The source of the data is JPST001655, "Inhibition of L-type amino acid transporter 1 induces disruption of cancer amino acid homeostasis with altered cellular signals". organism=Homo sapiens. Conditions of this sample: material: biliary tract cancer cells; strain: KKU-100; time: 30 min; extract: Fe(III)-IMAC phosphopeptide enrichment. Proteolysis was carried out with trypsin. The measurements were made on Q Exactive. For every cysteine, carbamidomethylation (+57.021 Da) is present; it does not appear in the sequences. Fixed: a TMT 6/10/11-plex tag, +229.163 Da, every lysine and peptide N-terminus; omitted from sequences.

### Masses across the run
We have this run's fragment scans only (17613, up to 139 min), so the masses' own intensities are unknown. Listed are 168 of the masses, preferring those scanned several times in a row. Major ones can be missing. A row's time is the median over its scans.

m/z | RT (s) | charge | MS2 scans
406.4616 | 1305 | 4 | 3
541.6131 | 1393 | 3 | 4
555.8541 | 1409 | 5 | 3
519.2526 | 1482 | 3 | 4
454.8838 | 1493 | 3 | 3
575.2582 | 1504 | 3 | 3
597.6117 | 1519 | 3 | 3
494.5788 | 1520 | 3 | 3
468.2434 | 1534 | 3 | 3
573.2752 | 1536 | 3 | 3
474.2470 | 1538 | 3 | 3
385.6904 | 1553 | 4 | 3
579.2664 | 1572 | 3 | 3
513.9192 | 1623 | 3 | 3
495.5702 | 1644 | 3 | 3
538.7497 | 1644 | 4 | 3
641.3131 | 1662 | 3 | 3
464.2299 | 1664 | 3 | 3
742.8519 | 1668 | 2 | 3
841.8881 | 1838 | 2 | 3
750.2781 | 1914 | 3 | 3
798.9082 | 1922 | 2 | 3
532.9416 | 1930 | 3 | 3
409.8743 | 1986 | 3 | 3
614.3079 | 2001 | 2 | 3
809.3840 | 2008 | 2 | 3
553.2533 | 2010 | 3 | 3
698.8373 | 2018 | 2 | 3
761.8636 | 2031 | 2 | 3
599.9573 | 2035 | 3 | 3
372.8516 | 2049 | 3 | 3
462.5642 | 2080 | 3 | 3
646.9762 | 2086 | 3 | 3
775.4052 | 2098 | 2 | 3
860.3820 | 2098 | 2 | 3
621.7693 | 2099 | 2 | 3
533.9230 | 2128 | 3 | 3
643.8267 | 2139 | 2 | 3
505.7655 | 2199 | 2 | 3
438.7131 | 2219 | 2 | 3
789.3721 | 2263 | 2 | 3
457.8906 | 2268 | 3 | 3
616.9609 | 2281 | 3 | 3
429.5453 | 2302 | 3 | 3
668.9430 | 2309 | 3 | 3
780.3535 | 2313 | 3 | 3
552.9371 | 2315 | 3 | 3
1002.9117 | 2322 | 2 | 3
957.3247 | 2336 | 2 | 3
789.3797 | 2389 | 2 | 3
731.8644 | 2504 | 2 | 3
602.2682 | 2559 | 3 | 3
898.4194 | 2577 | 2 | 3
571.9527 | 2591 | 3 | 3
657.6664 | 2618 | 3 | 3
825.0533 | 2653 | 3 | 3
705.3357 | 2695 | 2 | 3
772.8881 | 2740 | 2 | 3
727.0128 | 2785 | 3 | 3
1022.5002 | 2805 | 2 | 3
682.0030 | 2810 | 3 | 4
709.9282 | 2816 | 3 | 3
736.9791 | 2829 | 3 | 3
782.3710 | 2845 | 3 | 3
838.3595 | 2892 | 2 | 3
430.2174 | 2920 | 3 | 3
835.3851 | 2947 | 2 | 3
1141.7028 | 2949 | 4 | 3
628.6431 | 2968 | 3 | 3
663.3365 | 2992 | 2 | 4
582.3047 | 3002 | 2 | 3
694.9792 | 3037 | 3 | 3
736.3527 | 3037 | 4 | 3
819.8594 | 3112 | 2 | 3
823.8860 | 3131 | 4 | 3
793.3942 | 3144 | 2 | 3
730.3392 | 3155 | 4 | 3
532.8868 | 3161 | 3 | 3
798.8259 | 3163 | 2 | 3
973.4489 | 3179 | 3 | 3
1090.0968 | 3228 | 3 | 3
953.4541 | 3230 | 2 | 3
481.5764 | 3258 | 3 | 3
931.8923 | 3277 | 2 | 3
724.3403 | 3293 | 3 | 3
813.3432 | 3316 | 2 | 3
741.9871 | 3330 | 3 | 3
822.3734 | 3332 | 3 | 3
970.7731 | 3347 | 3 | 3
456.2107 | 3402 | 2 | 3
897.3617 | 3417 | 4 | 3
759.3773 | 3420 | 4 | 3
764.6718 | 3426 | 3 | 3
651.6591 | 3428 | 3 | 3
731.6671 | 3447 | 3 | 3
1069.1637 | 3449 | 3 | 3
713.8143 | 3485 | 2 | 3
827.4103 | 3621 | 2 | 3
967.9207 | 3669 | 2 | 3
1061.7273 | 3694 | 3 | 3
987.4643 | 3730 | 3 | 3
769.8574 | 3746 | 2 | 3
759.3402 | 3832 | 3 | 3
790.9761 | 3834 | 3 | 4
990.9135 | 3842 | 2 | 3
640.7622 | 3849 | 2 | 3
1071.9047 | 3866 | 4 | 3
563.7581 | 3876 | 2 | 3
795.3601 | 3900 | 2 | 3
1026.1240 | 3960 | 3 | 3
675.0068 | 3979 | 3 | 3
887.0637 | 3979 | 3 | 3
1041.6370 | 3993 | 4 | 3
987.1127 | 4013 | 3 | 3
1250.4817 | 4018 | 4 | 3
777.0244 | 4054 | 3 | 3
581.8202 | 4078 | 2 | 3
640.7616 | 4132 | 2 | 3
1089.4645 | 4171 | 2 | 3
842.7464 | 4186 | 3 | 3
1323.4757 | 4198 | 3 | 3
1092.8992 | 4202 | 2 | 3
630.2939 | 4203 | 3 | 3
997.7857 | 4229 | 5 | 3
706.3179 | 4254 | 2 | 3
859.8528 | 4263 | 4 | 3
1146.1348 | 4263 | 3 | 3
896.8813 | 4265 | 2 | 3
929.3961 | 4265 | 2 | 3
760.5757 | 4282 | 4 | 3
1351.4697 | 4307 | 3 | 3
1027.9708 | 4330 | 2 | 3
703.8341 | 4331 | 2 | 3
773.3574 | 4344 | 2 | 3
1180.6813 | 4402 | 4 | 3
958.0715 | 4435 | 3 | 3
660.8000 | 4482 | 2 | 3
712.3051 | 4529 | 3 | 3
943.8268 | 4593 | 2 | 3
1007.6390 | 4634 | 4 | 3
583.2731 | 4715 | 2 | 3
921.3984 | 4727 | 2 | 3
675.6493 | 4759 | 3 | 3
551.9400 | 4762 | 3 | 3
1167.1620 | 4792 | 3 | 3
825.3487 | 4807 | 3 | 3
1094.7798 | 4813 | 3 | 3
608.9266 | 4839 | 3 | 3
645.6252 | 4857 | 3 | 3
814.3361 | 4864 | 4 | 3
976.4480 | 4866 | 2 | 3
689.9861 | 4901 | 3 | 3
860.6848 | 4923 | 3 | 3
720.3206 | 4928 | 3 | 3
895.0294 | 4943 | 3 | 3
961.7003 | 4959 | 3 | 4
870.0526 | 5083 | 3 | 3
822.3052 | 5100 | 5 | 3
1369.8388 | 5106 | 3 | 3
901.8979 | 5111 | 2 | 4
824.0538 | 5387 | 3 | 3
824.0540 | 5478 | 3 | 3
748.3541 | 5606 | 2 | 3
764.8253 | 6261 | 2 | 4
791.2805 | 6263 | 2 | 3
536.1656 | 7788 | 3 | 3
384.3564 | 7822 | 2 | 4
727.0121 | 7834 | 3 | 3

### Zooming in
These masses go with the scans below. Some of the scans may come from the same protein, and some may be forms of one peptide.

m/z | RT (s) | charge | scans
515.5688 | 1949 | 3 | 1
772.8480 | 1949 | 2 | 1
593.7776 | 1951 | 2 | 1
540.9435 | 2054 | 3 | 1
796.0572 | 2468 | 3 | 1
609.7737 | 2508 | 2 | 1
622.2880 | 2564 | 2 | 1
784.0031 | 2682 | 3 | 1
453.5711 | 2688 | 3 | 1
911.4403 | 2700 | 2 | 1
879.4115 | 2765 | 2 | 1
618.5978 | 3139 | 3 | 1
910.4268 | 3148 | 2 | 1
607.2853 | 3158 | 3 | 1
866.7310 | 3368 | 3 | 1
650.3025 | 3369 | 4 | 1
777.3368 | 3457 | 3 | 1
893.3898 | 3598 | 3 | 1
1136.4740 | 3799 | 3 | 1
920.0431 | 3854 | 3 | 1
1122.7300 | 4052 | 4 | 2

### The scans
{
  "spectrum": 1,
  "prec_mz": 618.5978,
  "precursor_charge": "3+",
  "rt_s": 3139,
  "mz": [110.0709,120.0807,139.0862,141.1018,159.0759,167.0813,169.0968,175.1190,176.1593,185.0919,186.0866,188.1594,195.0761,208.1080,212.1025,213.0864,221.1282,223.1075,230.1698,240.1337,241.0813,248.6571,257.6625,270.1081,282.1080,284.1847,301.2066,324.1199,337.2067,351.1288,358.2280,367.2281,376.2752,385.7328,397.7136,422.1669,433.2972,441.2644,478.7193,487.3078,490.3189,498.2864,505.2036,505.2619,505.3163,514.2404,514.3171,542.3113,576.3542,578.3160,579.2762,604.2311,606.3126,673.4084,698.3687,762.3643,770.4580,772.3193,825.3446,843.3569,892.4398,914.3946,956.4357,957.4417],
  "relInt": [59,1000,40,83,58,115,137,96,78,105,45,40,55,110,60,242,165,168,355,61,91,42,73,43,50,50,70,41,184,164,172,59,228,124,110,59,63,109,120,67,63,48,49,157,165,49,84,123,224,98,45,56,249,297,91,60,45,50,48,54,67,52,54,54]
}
Explained peaks: 120.0807 is Imm-F, 223.1075 is y2+, 230.1698 is tag ion, 301.2066 is b1+, 358.2280 is b2+, 441.2644 is b3-CH4SO+, 505.2619 is b3+, 542.3113 is b4-CH4SO+, 578.3160 is a4+, 606.3126 is b4+, 762.3643 is b6-H3PO4+
Candidate sequences:
  AGM(ox)TSS(ph)PDATTGQTFG - 60%
  AGM(ox)TS(ph)SPDATTGQTFG - 25%
The peaks do not settle the modification site.
Protein: Zinc finger protein 148 (ZNF148, Q9UQR1)

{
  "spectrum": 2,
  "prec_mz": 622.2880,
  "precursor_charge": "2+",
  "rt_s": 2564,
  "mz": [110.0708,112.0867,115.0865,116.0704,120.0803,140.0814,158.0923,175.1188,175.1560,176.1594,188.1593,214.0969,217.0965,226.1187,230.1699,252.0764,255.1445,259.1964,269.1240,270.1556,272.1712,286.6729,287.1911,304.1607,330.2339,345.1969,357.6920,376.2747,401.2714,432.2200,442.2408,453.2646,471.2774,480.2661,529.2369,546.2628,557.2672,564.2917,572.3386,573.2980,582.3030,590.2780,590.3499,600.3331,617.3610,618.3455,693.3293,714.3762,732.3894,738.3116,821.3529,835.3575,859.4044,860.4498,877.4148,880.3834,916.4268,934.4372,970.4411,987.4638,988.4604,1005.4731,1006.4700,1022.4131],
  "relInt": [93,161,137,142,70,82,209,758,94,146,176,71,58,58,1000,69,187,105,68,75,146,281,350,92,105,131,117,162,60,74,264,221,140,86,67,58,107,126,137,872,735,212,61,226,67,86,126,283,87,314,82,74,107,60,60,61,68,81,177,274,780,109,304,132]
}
Explained peaks: 112.0867 is Imm-R-NH3, 120.0803 is Imm-F, 158.0923 is y1-NH3+, 175.1188 is y1+, 230.1699 is tag ion, 259.1964 is a1+, 287.1911 is b1+, 304.1607 is y2+, 432.2200 is y3+, 453.2646 is b3-H3PO4+, 529.2369 is y4-NH3+, 546.2628 is y4+, 573.2980 is precursor-H3PO4++, 600.3331 is b4-H3PO4+, 693.3293 is y5+, 714.3762 is b5-H3PO4+, 859.4044 is y7-H3PO4+
Candidate sequences:
  GPS(ph)FNQER - 99%
Protein: Protein PRRC2C (PRRC2C, Q9Y520)

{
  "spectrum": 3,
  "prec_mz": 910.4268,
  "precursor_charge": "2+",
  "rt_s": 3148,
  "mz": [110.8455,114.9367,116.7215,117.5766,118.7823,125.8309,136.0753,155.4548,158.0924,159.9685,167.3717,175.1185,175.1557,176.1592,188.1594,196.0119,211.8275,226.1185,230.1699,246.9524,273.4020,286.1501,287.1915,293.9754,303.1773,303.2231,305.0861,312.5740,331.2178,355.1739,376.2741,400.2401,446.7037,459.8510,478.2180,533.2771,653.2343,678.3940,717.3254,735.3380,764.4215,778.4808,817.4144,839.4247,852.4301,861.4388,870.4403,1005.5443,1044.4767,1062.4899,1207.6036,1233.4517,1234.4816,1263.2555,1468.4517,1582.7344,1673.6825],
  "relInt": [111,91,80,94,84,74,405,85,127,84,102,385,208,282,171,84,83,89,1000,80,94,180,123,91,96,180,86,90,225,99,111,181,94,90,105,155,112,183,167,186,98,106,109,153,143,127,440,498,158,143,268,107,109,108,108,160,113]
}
Explained peaks: 136.0753 is Imm-Y, 158.0924 is y1-NH3+, 175.1185 is y1+, 230.1699 is tag ion, 286.1501 is y2-NH3+, 303.1773 is y2+, 303.2231 is a1+, 331.2178 is b1+, 400.2401 is b2-H3PO4+, 678.3940 is y5+, 717.3254 is b5-H3PO4+, 861.4388 is precursor-H3PO4++, 1005.5443 is y8+, 1044.4767 is b8-H3PO4+, 1207.6036 is y10+
Candidate sequences:
  TS(ph)DSDQQAYLVQR - 50%
  TSDS(ph)DQQAYLVQR - 50%
The peaks do not settle the modification site.
Protein: Optineurin (OPTN, Q96CV9)

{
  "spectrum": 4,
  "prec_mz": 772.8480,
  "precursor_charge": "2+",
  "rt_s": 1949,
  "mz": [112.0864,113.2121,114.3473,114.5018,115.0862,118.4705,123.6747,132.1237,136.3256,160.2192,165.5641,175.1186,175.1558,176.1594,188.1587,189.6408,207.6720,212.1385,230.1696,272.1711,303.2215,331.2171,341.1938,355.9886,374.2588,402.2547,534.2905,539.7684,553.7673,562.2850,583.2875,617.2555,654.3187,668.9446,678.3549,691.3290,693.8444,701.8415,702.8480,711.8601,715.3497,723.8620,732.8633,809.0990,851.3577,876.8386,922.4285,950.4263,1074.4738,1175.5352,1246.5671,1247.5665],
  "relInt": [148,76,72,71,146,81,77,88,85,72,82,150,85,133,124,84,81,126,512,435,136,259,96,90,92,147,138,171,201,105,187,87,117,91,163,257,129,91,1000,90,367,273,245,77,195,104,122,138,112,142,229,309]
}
Explained peaks: 112.0864 is Imm-R-NH3, 175.1186 is y1+, 230.1696 is tag ion, 272.1711 is y2+, 303.2215 is a1+, 331.2171 is b1+, 341.1938 is y3-H3PO4+, 374.2588 is a2+, 402.2547 is b2+, 534.2905 is a3+, 553.7673 is b7++, 562.2850 is b3+, 691.3290 is b4+, 723.8620 is precursor-H3PO4++, 851.3577 is b5+, 922.4285 is a6+, 950.4263 is b6+
Candidate sequences:
  TACECVRS(ph)PR - 99%
Protein: BLOC-2 complex member HPS5 (HPS5, Q9UPZ3)

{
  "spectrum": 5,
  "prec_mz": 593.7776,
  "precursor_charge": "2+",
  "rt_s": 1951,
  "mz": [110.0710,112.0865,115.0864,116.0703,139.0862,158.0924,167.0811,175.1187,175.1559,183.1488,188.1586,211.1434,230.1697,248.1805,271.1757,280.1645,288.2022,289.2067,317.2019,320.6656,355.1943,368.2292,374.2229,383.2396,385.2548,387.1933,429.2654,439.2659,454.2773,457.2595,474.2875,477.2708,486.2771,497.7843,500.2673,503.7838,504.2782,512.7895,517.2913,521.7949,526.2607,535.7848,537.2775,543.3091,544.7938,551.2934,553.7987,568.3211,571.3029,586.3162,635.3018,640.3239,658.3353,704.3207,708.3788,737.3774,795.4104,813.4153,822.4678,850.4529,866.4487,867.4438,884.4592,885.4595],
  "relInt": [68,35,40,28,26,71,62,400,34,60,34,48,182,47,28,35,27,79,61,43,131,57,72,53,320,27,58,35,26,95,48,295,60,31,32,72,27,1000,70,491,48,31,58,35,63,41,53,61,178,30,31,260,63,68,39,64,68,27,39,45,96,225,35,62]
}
Explained peaks: 112.0865 is Imm-R-NH3, 158.0924 is y1-NH3+, 175.1187 is y1+, 230.1697 is tag ion, 271.1757 is y2-NH3+, 288.2022 is y2+, 289.2067 is a1+, 317.2019 is b1+, 368.2292 is y3-NH3+, 374.2229 is b2+, 385.2548 is y3+, 454.2773 is y4-H3PO4+, 457.2595 is b3-CH4SO+, 544.7938 is precursor-H3PO4++, 568.3211 is y5-H3PO4+, 571.3029 is b4-CH4SO+, 635.3018 is b4+, 704.3207 is b5-H3PO4+
Candidate sequences:
  SGM(ox)NS(ph)PLR - 99%
Protein: Zinc finger protein 148 (ZNF148, Q9UQR1)

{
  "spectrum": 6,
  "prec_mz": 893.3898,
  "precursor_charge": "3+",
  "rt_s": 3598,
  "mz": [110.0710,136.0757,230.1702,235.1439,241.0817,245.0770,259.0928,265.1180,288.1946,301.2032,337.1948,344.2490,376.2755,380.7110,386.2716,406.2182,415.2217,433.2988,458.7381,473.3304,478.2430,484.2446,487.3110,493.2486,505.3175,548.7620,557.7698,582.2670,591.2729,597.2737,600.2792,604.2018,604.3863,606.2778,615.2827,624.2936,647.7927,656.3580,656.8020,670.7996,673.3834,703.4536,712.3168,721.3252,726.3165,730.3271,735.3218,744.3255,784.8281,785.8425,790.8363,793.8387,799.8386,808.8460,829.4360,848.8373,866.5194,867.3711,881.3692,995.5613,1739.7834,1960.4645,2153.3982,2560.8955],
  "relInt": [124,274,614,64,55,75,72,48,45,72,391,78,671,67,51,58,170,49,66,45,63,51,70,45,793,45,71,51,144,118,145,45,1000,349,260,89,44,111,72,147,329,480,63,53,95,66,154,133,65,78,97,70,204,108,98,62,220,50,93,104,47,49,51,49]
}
Explained peaks: 136.0757 is Imm-Y, 230.1702 is tag ion, 241.0817 is internal EE-H2O, 245.0770 is internal ED, 259.0928 is internal EE, 337.1948 is b4++, 376.2755 is y1+, 380.7110 is b5++, 386.2716 is b1+, 415.2217 is b6-H3PO4++, 458.7381 is b7-H3PO4++, 487.3110 is y2-H2O+, 505.3175 is y2+, 604.3863 is y3+, 656.3580 is b4-NH3+, 673.3834 is b4+, 703.4536 is y4+, 829.4360 is b6-H3PO4+, 866.5194 is y5+, 867.3711 is y12-H2O++, 995.5613 is y6+
Candidate sequences:
  RTADSS(ph)SS(ph)EDEEEYVVEK - 80%
  RTADSS(ph)S(ph)SEDEEEYVVEK - 5%
  RTADSSS(ph)S(ph)EDEEEYVVEK - 5%
The peaks do not settle the modification site.
Protein: Chromobox protein homolog 5 (CBX5, P45973)

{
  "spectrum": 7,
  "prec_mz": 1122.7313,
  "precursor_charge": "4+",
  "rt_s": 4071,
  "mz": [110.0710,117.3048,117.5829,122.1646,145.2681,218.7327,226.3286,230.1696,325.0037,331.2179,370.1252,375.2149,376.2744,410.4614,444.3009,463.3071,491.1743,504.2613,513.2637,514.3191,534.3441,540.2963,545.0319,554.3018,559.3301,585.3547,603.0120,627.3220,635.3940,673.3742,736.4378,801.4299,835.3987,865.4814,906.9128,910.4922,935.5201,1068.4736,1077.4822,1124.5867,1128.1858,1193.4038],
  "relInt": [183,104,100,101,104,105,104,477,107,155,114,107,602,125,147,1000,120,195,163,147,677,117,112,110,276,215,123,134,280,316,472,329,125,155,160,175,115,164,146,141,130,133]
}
Explained peaks: -
Candidate sequences: no peptide assigned

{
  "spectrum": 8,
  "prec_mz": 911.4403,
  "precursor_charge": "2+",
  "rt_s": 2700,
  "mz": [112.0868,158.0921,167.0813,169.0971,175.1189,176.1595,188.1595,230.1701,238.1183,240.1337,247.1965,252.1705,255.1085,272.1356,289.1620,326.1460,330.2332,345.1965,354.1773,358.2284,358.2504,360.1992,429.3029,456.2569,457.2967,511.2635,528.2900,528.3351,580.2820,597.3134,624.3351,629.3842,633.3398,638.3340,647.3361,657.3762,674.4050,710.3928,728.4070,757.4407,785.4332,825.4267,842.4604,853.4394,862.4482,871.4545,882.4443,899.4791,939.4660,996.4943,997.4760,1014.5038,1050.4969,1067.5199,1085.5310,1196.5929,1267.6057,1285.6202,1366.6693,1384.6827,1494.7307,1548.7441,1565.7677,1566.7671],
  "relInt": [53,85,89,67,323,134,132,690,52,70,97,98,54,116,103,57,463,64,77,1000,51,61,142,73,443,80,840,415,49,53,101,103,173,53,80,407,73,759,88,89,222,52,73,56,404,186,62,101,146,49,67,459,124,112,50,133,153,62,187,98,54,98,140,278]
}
Explained peaks: 112.0868 is Imm-R-NH3, 158.0921 is y1-NH3+, 169.0971 is internal PA, 175.1189 is y1+, 230.1701 is tag ion, 240.1337 is internal PAA, 272.1356 is y2-NH3+, 289.1620 is y2+, 330.2332 is a1+, 354.1773 is internal PAAN, 358.2284 is b1+, 360.1992 is y3+, 429.3029 is a2+, 457.2967 is b2+, 511.2635 is y5-NH3+, 528.2900 is y5+, 528.3351 is b3+, 597.3134 is y6-H3PO4+, 629.3842 is a4+, 657.3762 is b4+, 710.3928 is y7-H3PO4+, 757.4407 is a5+, 785.4332 is b5+, 825.4267 is b6-NH3+, 842.4604 is b6+, 862.4482 is precursor-H3PO4++, 882.4443 is b7-NH3+, 899.4791 is b7+, 939.4660 is y10-H3PO4+, 996.4943 is b8-H2O+, 997.4760 is b8-NH3+, 1014.5038 is b8+, 1067.5199 is y11-H3PO4+, 1267.6057 is y13-H3PO4+, 1366.6693 is y14-H3PO4+
Candidate sequences:
  QVAEQGGDLS(ph)PAANR - 99%
Protein: Serine/threonine-protein kinase 10 (STK10, O94804)

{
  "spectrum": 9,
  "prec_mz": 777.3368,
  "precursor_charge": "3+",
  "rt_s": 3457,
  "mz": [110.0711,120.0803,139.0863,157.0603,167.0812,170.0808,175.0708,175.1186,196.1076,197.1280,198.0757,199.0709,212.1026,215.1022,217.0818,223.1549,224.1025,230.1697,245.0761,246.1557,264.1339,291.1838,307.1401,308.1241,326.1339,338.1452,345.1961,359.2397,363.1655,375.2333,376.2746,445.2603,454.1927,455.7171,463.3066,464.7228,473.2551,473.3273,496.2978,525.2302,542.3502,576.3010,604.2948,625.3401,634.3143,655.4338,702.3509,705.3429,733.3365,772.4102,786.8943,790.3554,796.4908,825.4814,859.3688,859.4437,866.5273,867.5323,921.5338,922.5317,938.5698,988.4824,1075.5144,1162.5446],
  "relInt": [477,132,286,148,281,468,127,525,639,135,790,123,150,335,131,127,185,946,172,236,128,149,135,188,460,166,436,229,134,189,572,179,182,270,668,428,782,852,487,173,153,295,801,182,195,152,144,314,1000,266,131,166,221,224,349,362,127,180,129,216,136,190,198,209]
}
Explained peaks: 110.0711 is Imm-H, 120.0803 is Imm-F, 175.1186 is y1+, 230.1697 is tag ion, 246.1557 is y2+, 345.1961 is b1+, 359.2397 is y3+, 445.2603 is a2+, 473.2551 is b2+, 496.2978 is y4+, 576.3010 is a3+, 604.2948 is b3+, 625.3401 is y5+, 705.3429 is a4+, 733.3365 is b4+, 772.4102 is y6+, 790.3554 is b5+, 859.4437 is y7+, 988.4824 is y8+, 1075.5144 is y9+, 1162.5446 is y10+
Candidate sequences:
  DQMEGS(ph)PNSSESFEHIAR - 98%
Protein: Protein PRRC2C (PRRC2C, Q9Y520)

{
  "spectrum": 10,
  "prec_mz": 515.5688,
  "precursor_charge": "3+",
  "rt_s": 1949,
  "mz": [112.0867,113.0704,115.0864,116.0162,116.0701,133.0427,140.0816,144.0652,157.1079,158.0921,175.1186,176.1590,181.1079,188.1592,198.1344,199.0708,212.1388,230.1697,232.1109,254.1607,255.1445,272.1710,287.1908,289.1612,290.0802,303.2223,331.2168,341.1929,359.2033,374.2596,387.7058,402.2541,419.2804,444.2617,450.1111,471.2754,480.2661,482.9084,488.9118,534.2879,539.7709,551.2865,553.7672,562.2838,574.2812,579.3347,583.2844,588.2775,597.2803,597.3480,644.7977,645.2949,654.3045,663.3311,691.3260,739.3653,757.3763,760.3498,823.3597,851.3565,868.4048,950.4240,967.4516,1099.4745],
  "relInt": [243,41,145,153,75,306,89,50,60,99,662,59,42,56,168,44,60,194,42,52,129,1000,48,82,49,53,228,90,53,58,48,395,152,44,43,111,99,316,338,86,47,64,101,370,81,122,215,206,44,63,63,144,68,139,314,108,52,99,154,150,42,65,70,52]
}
Same neutral mass as scan 4, in a different charge state and at about the same time. Shared peaks include scan 4's b2+, b3+, b4+, b5+, b6+, b7++, y1+ and y2+.
Explained peaks: 112.0867 is Imm-R-NH3, 133.0427 is Imm-C(cam), 157.1079 is y1-H2O+, 158.0921 is y1-NH3+, 175.1186 is y1+, 230.1697 is tag ion, 254.1607 is y2-H2O+, 255.1445 is y2-NH3+, 272.1710 is y2+, 290.0802 is internal CE, 303.2223 is a1+, 331.2168 is b1+, 341.1929 is y3-H3PO4+, 374.2596 is a2+, 402.2541 is b2+, 450.1111 is internal CEC, 482.9084 is precursor-H3PO4+++, 534.2879 is a3+, 553.7672 is b7++, 562.2838 is b3+, 588.2775 is b8-H3PO4++, 663.3311 is a4+, 691.3260 is b4+, 823.3597 is a5+, 851.3565 is b5+, 950.4240 is b6+
Candidate sequences:
  TACECVRS(ph)PR - 99%
Protein: BLOC-2 complex member HPS5 (HPS5, Q9UPZ3)

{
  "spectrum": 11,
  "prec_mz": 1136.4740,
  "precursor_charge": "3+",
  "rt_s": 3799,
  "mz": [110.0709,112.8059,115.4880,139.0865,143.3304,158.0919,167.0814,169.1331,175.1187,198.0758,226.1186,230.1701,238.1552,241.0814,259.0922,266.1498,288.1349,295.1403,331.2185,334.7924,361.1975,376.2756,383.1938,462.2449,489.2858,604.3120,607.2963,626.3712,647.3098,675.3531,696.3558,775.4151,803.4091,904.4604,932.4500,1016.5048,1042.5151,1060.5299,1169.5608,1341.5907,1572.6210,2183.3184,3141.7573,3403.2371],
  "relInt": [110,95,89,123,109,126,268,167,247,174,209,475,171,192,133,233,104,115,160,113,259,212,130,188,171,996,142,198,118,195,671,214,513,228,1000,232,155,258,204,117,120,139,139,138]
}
Explained peaks: 110.0709 is Imm-H, 158.0919 is y1-NH3+, 175.1187 is y1+, 226.1186 is internal PQ, 230.1701 is tag ion, 288.1349 is internal TW, 331.2185 is b1+, 361.1975 is y2+, 383.1938 is y6-H3PO4++, 462.2449 is y3+, 489.2858 is b3+, 604.3120 is b4+, 675.3531 is b5+, 696.3558 is y5+, 775.4151 is a6+, 803.4091 is b6+, 904.4604 is a7+, 932.4500 is b7+, 1060.5299 is y9-H3PO4+, 1169.5608 is b10-H3PO4+
Candidate sequences:
  TSADAQEPAS(ph)PVVS(ph)PQQS(ph)PPTS(ph)PHTWR - 95%
Protein: RalBP1-associated Eps domain-containing protein 1 (REPS1, Q96D71)

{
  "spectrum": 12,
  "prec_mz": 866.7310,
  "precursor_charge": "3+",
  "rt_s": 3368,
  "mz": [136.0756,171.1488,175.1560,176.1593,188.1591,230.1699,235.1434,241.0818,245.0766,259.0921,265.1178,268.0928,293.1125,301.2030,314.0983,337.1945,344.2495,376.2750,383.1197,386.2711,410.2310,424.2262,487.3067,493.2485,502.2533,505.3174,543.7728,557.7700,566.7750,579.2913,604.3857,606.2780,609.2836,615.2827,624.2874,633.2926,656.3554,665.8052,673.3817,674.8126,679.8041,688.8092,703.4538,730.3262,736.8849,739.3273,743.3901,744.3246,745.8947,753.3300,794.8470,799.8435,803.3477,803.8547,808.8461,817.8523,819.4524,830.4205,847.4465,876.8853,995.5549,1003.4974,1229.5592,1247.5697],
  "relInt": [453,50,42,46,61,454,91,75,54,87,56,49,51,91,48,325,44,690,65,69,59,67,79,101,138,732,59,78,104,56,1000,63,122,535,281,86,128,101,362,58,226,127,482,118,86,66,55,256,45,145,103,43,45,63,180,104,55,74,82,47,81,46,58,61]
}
Explained peaks: 136.0756 is Imm-Y, 230.1699 is tag ion, 241.0818 is internal EE-H2O, 245.0766 is internal ED, 259.0921 is internal EE, 265.1178 is internal EY-CO, 293.1125 is internal EY, 337.1945 is b4++, 376.2750 is y1+, 386.2711 is b1+, 424.2262 is b6++, 487.3067 is y2-H2O+, 502.2533 is b8-H3PO4++, 505.3174 is y2+, 566.7750 is b9-H3PO4++, 604.3857 is y3+, 624.2874 is b10-H3PO4++, 656.3554 is b4-NH3+, 673.3817 is b4+, 688.8092 is b11-H3PO4++, 703.4538 is y4+, 743.3901 is b5-NH3+, 753.3300 is b12-H3PO4++, 817.8523 is b13-H3PO4++, 819.4524 is a6+, 830.4205 is b6-NH3+, 847.4465 is b6+, 995.5549 is y6+, 1003.4974 is b8-H3PO4+, 1247.5697 is b10-H3PO4+
Candidate sequences:
  RTADSSSS(ph)EDEEEYVVEK - 70%
  RTADSSS(ph)SEDEEEYVVEK - 30%
The peaks do not settle the modification site.
Protein: Chromobox protein homolog 5 (CBX5, P45973)

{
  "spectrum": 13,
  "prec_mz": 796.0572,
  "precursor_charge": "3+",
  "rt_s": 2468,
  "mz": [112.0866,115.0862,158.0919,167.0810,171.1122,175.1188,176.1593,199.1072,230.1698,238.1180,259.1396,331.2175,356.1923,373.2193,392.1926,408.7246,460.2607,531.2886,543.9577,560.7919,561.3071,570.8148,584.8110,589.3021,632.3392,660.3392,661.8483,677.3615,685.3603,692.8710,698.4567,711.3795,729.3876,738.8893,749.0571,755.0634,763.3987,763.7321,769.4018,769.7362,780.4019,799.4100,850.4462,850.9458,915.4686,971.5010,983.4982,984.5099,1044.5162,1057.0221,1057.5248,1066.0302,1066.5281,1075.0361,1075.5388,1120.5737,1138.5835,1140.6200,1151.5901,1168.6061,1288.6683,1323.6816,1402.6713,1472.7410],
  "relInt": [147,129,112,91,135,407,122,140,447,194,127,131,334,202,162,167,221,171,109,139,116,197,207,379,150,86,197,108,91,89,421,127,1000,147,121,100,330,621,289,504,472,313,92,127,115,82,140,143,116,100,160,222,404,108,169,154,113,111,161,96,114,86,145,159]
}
Explained peaks: 112.0866 is Imm-R-NH3, 158.0919 is y1-NH3+, 171.1122 is internal PT-CO, 175.1188 is y1+, 199.1072 is internal PT, 230.1698 is tag ion, 259.1396 is y2-NH3+, 331.2175 is b1+, 356.1923 is y3-NH3+, 373.2193 is y3+, 408.7246 is b5++, 460.2607 is b2+, 531.2886 is y5+, 560.7919 is y12-H3PO4++, 561.3071 is a3+, 584.8110 is b9++, 589.3021 is b3+, 632.3392 is y6+, 660.3392 is b4+, 661.8483 is b11++, 711.3795 is y7-H2O+, 729.3876 is y7+, 738.8893 is b13++, 763.3987 is precursor-H3PO4+++, 763.7321 is precursor-H3PO4+++ isotope, 780.4019 is b14-H3PO4++, 799.4100 is b5-NH3+, 850.4462 is y18-H3PO4++, 850.9458 is y18-H3PO4++ isotope, 983.4982 is b7-NH3+, 984.5099 is b7-NH3+ isotope, 1120.5737 is y12-H3PO4+, 1140.6200 is a9+, 1151.5901 is b9-NH3+, 1168.6061 is b9+, 1288.6683 is y14-H3PO4+, 1472.7410 is y16-H3PO4+
Candidate sequences:
  TEEARPSPAPGPGT(ph)PTGTPTR - 99%
Protein: TBC1 domain family member 10B (TBC1D10B, Q4KMP7)

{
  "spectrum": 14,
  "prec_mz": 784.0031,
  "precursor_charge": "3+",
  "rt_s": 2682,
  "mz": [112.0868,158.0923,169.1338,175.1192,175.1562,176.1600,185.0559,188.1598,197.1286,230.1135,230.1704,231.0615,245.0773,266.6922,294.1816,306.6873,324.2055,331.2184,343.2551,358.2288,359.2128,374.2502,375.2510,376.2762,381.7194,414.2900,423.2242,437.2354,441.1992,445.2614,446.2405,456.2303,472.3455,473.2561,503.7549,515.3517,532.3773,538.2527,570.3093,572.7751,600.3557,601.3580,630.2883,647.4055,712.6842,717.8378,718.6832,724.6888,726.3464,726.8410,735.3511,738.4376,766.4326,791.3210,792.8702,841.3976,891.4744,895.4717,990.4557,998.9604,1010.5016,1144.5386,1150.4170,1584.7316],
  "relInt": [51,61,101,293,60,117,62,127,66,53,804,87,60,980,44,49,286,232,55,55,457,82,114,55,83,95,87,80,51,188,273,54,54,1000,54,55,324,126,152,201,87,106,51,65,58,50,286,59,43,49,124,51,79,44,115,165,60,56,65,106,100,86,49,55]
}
Explained peaks: 112.0868 is Imm-R-NH3, 158.0923 is y1-NH3+, 169.1338 is internal PV-CO, 175.1192 is y1+, 197.1286 is internal PV, 230.1704 is tag ion, 231.0615 is internal DD, 245.0773 is internal ED, 266.6922 is y2++, 294.1816 is internal PPV, 324.2055 is y3++, 331.2184 is a1+, 359.2128 is b1+, 381.7194 is y4++, 423.2242 is internal PPVE, 437.2354 is y5-H2O++, 441.1992 is internal PVED, 445.2614 is a2+, 446.2405 is y5++, 456.2303 is b2-NH3+, 473.2561 is b2+, 503.7549 is y6++, 515.3517 is y2-NH3+, 532.3773 is y2+, 538.2527 is internal PPVED, 570.3093 is b3+, 647.4055 is y3+, 738.4376 is a5+, 766.4326 is b5+, 891.4744 is y5+, 895.4717 is b6+, 1010.5016 is b7+
Candidate sequences:
  ENPPVEDS(ph)S(ph)DEDDKR - 99%
Protein: Dolichyl-diphosphooligosaccharide--protein glycosyltransferase subunit STT3B (STT3B, Q8TCJ2)

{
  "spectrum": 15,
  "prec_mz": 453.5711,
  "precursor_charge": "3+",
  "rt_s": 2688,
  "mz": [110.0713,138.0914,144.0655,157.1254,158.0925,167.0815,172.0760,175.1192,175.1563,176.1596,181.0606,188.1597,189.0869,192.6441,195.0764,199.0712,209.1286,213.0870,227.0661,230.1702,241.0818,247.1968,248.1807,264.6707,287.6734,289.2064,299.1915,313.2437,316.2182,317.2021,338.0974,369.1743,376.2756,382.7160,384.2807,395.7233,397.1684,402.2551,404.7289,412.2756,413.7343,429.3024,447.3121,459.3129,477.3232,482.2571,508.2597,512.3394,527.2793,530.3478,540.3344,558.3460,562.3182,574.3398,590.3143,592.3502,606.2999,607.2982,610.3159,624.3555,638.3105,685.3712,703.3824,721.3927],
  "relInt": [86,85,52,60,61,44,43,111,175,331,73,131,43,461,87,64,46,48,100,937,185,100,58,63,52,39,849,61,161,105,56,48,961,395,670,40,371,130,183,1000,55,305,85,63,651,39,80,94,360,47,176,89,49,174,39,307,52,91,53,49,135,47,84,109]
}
Explained peaks: 230.1702 is tag ion, 287.6734 is y3-H2O++, 369.1743 is a1+, 376.2756 is y1+, 397.1684 is b1+, 412.2756 is b2-H3PO4+, 459.3129 is y2-H2O+, 477.3232 is y2+, 482.2571 is a2+, 540.3344 is b3-H3PO4+, 574.3398 is y3-H2O+, 592.3502 is y3+, 610.3159 is a3+, 638.3105 is b3+, 703.3824 is y4-H2O+, 721.3927 is y4+
Candidate sequences:
  S(ph)IQEDTK - 99%
Protein: EH domain-binding protein 1 (EHBP1, Q8NDI1)

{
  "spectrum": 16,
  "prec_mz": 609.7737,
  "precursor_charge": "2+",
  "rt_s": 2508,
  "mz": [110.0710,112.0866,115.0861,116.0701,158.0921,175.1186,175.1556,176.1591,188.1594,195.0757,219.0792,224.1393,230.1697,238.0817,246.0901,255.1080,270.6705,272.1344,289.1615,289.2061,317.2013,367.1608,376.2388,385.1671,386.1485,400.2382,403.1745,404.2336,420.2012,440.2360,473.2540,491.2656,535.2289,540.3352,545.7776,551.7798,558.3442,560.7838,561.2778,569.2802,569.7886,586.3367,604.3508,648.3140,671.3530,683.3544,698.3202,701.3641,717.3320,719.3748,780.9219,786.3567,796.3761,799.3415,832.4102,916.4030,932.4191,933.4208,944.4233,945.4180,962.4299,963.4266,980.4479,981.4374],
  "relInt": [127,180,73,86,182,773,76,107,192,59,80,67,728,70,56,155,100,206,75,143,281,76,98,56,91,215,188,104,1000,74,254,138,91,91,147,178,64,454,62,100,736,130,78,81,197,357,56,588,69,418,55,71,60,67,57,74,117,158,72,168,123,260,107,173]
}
Explained peaks: 112.0866 is Imm-R-NH3, 158.0921 is y1-NH3+, 175.1186 is y1+, 230.1697 is tag ion, 246.0901 is internal MN, 272.1344 is y2-NH3+, 289.1615 is y2+, 289.2061 is a1+, 317.2013 is b1+, 376.2388 is a2+, 403.1745 is y3-NH3+, 404.2336 is b2+, 420.2012 is y3+, 473.2540 is b3-H3PO4+, 535.2289 is y4+, 560.7838 is precursor-H3PO4++, 586.3367 is b4-H3PO4+, 648.3140 is y5+, 701.3641 is b5-H3PO4+, 717.3320 is y6-H3PO4+, 799.3415 is b5+, 832.4102 is b6-H3PO4+
Candidate sequences:
  SSS(ph)LDMNR - 98%
Protein: RalBP1-associated Eps domain-containing protein 1 (REPS1, Q96D71)

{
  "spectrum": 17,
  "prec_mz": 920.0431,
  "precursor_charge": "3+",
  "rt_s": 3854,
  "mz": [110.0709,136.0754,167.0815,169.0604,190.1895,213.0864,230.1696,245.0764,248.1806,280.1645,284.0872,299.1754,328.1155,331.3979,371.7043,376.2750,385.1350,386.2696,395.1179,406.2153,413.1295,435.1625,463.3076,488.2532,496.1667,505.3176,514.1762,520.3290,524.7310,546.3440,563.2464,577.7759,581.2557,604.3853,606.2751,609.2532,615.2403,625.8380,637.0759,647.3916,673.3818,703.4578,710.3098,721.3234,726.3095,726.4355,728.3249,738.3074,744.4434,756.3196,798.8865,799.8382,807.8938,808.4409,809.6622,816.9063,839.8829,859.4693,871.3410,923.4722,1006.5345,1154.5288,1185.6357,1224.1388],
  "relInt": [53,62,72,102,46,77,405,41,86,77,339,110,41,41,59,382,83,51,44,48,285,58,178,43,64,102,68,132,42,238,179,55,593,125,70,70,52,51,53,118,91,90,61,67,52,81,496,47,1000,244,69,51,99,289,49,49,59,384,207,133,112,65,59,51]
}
Explained peaks: 136.0754 is Imm-Y, 230.1696 is tag ion, 371.7043 is b5-H3PO4++, 376.2750 is y1+, 386.2696 is b1+, 505.3176 is y2+, 604.3853 is y3+, 673.3818 is b4+, 703.4578 is y4+
Candidate sequences:
  RTADS(ph)S(ph)SSEDEEEY(ph)VVEK - 15%
  RTADS(ph)SS(ph)SEDEEEY(ph)VVEK - 15%
  RTADS(ph)SSS(ph)EDEEEY(ph)VVEK - 15%
  RTADS(ph)S(ph)S(ph)SEDEEEYVVEK - 10%
The peaks do not settle the modification site.
Protein: Chromobox protein homolog 5 (CBX5, P45973), if the peptide is right

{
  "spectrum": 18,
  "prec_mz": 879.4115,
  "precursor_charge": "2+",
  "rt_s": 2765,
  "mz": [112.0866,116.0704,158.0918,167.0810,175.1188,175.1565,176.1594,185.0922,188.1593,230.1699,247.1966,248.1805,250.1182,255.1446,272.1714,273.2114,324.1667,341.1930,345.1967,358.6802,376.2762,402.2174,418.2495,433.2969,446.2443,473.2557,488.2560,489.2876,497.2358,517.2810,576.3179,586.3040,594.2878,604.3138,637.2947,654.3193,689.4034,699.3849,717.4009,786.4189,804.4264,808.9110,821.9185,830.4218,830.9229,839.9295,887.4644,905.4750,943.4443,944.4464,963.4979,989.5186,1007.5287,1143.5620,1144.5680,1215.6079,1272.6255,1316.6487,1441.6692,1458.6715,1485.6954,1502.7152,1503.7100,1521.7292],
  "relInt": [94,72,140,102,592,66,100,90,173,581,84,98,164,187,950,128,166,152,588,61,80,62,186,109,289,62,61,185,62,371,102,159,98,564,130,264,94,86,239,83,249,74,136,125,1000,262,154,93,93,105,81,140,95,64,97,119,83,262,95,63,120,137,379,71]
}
Explained peaks: 112.0866 is Imm-R-NH3, 158.0918 is y1-NH3+, 167.0810 is internal PS-H2O, 175.1188 is y1+, 185.0922 is internal PS, 230.1699 is tag ion, 255.1446 is y2-NH3+, 272.1714 is y2+, 341.1930 is y3-H3PO4+, 345.1967 is b1+, 418.2495 is a2+, 446.2443 is b2+, 489.2876 is a3+, 517.2810 is b3+, 576.3179 is a4+, 586.3040 is b4-H2O+, 604.3138 is b4+, 654.3193 is y6-H3PO4+, 689.4034 is a5+, 699.3849 is b5-H2O+, 717.4009 is b5+, 786.4189 is b6-H2O+, 804.4264 is b6+, 830.4218 is precursor-H3PO4++, 887.4644 is b7-H2O+, 905.4750 is b7+, 943.4443 is y9-H3PO4+, 944.4464 is y9-H3PO4+ isotope, 1143.5620 is y11-H3PO4+
Candidate sequences:
  DTASLSTTPSES(ph)PR - 98%
Protein: Gephyrin (GPHN, Q9NQX3)

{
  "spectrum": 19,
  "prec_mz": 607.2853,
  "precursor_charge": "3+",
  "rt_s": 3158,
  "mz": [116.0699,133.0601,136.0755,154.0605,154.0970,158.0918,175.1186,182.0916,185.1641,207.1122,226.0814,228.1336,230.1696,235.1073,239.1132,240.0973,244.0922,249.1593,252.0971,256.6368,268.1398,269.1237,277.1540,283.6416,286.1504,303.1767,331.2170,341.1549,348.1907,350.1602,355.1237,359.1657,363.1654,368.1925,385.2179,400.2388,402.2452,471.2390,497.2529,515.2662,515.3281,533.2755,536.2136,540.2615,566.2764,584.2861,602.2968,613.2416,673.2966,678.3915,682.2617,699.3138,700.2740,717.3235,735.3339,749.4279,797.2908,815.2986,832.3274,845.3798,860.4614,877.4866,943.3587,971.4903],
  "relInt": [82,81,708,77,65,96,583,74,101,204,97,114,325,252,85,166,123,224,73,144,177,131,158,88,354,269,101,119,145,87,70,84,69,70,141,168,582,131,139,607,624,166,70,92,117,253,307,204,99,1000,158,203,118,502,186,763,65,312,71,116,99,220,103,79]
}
Explained peaks: 136.0755 is Imm-Y, 158.0918 is y1-NH3+, 175.1186 is y1+, 207.1122 is internal AY-CO, 228.1336 is internal VQ, 230.1696 is tag ion, 235.1073 is internal AY, 244.0922 is internal DQ, 249.1593 is internal YL-CO, 277.1540 is internal YL, 286.1504 is y2-NH3+, 303.1767 is y2+, 331.2170 is b1+, 348.1907 is internal AYL, 363.1654 is internal QAY, 385.2179 is y3-NH3+, 400.2388 is b2-H3PO4+, 402.2452 is y3+, 515.2662 is b3-H3PO4+, 515.3281 is y4+, 602.2968 is b4-H3PO4+, 613.2416 is b3+, 678.3915 is y5+, 682.2617 is b4-H2O+, 700.2740 is b4+, 717.3235 is b5-H3PO4+, 749.4279 is y6+, 797.2908 is b5-H2O+, 815.2986 is b5+, 845.3798 is b6-H3PO4+, 860.4614 is y7-NH3+, 877.4866 is y7+, 943.3587 is b6+
Candidate sequences:
  TS(ph)DSDQQAYLVQR - 95%
Protein: Optineurin (OPTN, Q96CV9)

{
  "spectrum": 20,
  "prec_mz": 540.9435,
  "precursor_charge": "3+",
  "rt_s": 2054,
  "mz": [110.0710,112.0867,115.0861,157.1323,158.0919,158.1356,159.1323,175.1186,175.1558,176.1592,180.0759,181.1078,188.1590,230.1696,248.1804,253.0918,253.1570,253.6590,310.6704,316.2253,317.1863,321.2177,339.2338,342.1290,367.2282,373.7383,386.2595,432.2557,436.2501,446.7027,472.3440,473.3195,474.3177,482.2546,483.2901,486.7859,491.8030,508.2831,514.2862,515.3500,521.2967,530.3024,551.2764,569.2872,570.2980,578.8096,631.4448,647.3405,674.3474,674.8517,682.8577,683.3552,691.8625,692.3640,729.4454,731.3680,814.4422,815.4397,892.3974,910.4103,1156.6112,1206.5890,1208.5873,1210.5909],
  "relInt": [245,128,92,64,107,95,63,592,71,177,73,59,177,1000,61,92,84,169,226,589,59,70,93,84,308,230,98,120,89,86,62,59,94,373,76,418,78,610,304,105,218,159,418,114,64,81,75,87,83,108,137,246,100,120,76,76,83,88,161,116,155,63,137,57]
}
Explained peaks: 110.0710 is Imm-H, 112.0867 is Imm-R-NH3, 158.0919 is y1-NH3+, 175.1186 is y1+, 230.1696 is tag ion, 316.2253 is y3++, 339.2338 is a1+, 342.1290 is internal PED, 367.2282 is b1+, 373.7383 is y4++, 446.7027 is b6-H3PO4++, 482.2546 is b2+, 486.7859 is y6++, 508.2831 is precursor-H3PO4+++, 515.3500 is y2-NH3+, 521.2967 is y7-H3PO4++, 551.2764 is b3-H3PO4+, 578.8096 is y8-H3PO4++, 631.4448 is y3+, 729.4454 is y4-NH3+, 892.3974 is b6-H3PO4+, 1156.6112 is y8-H3PO4+
Candidate sequences:
  HDS(ph)PEDVKR - 99%
Protein: Stress-induced-phosphoprotein 1 (STIP1, P31948)

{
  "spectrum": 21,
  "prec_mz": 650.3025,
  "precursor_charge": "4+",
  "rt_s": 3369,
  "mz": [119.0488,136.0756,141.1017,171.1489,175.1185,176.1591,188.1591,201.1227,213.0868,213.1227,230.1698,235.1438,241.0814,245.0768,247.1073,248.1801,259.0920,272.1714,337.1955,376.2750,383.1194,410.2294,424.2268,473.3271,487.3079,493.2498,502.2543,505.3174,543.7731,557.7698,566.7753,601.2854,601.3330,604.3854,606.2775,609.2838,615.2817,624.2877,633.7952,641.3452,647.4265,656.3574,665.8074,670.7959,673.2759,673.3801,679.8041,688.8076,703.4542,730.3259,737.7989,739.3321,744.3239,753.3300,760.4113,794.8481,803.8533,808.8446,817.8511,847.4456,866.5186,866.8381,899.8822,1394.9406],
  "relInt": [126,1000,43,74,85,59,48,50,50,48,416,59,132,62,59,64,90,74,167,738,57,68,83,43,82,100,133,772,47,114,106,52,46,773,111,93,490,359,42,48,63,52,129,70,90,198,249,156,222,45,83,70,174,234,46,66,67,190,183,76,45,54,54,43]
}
Explained peaks: 136.0756 is Imm-Y, 230.1698 is tag ion, 241.0814 is internal EE-H2O, 245.0768 is internal ED, 259.0920 is internal EE, 337.1955 is b4++, 376.2750 is y1+, 424.2268 is b6++, 487.3079 is y2-H2O+, 502.2543 is b8-H3PO4++, 505.3174 is y2+, 566.7753 is b9-H3PO4++, 604.3854 is y3+, 624.2877 is b10-H3PO4++, 656.3574 is b4-NH3+, 673.2759 is b10++, 673.3801 is b4+, 688.8076 is b11-H3PO4++, 703.4542 is y4+, 737.7989 is b11++, 753.3300 is b12-H3PO4++, 760.4113 is b5+, 817.8511 is b13-H3PO4++, 847.4456 is b6+, 866.5186 is y5+, 866.8381 is b13++
Candidate sequences:
  RTADSSSS(ph)EDEEEYVVEK - 50%
  RTADSSS(ph)SEDEEEYVVEK - 45%
The peaks do not settle the modification site.
Protein: Chromobox protein homolog 5 (CBX5, P45973)

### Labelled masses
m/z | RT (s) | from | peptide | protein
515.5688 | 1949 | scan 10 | TACECVRS(ph)PR | HPS5
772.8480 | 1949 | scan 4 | TACECVRS(ph)PR | HPS5
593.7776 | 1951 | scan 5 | SGM(ox)NS(ph)PLR | ZNF148
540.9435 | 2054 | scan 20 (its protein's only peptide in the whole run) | HDS(ph)PEDVKR | STIP1 (rests on one peptide)
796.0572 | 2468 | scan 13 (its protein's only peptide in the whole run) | TEEARPSPAPGPGT(ph)PTGTPTR | TBC1D10B (rests on one peptide)
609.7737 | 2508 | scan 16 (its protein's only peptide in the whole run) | SSS(ph)LDMNR | REPS1 (rests on one peptide)
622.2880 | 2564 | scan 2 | GPS(ph)FNQER | PRRC2C
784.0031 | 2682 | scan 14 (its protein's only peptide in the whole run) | ENPPVEDS(ph)S(ph)DEDDKR | STT3B (rests on one peptide)
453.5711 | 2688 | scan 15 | S(ph)IQEDTK | EHBP1
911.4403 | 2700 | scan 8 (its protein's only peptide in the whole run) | QVAEQGGDLS(ph)PAANR | STK10 (rests on one peptide)
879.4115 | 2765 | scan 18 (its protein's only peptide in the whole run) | DTASLSTTPSES(ph)PR | GPHN (rests on one peptide)
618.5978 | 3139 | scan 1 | AGM(ox)TSS(ph)PDATTGQTFG (site uncertain) | ZNF148
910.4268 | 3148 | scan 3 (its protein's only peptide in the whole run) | TS(ph)DSDQQAYLVQR (site uncertain) | OPTN (rests on one peptide)
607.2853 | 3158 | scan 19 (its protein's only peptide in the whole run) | TS(ph)DSDQQAYLVQR | OPTN (rests on one peptide)
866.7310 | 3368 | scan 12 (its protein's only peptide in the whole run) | RTADSSSS(ph)EDEEEYVVEK (site uncertain) | CBX5 (rests on one peptide)
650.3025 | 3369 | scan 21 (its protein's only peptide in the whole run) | RTADSSSS(ph)EDEEEYVVEK (site uncertain) | CBX5 (rests on one peptide)
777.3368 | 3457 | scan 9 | DQMEGS(ph)PNSSESFEHIAR | PRRC2C
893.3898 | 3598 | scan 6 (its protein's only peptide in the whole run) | RTADSS(ph)SS(ph)EDEEEYVVEK (site uncertain) | CBX5 (rests on one peptide)
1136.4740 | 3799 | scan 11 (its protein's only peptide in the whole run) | TSADAQEPAS(ph)PVVS(ph)PQQS(ph)PPTS(ph)PHTWR | REPS1 (rests on one peptide)
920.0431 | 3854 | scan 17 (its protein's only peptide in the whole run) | RTADS(ph)S(ph)SSEDEEEY(ph)VVEK (only a guess) | CBX5, if the peptide is right (rests on one peptide)
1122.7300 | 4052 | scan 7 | unlabelled | -

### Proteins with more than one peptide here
- Scans 1 and 5: 2 peptides of Zinc finger protein 148 (ZNF148, Q9UQR1). These scans cover residues 661-668 and 779-794 of its 794 residues.
- Scans 2 and 9: 2 peptides of Protein PRRC2C (PRRC2C, Q9Y520). These scans cover residues 393-400 and 774-791 of its 2896 residues.
- Scans 11 and 16: 2 peptides of RalBP1-associated Eps domain-containing protein 1 (REPS1, Q96D71). These scans cover residues 153-179 and 560-567 of its 796 residues.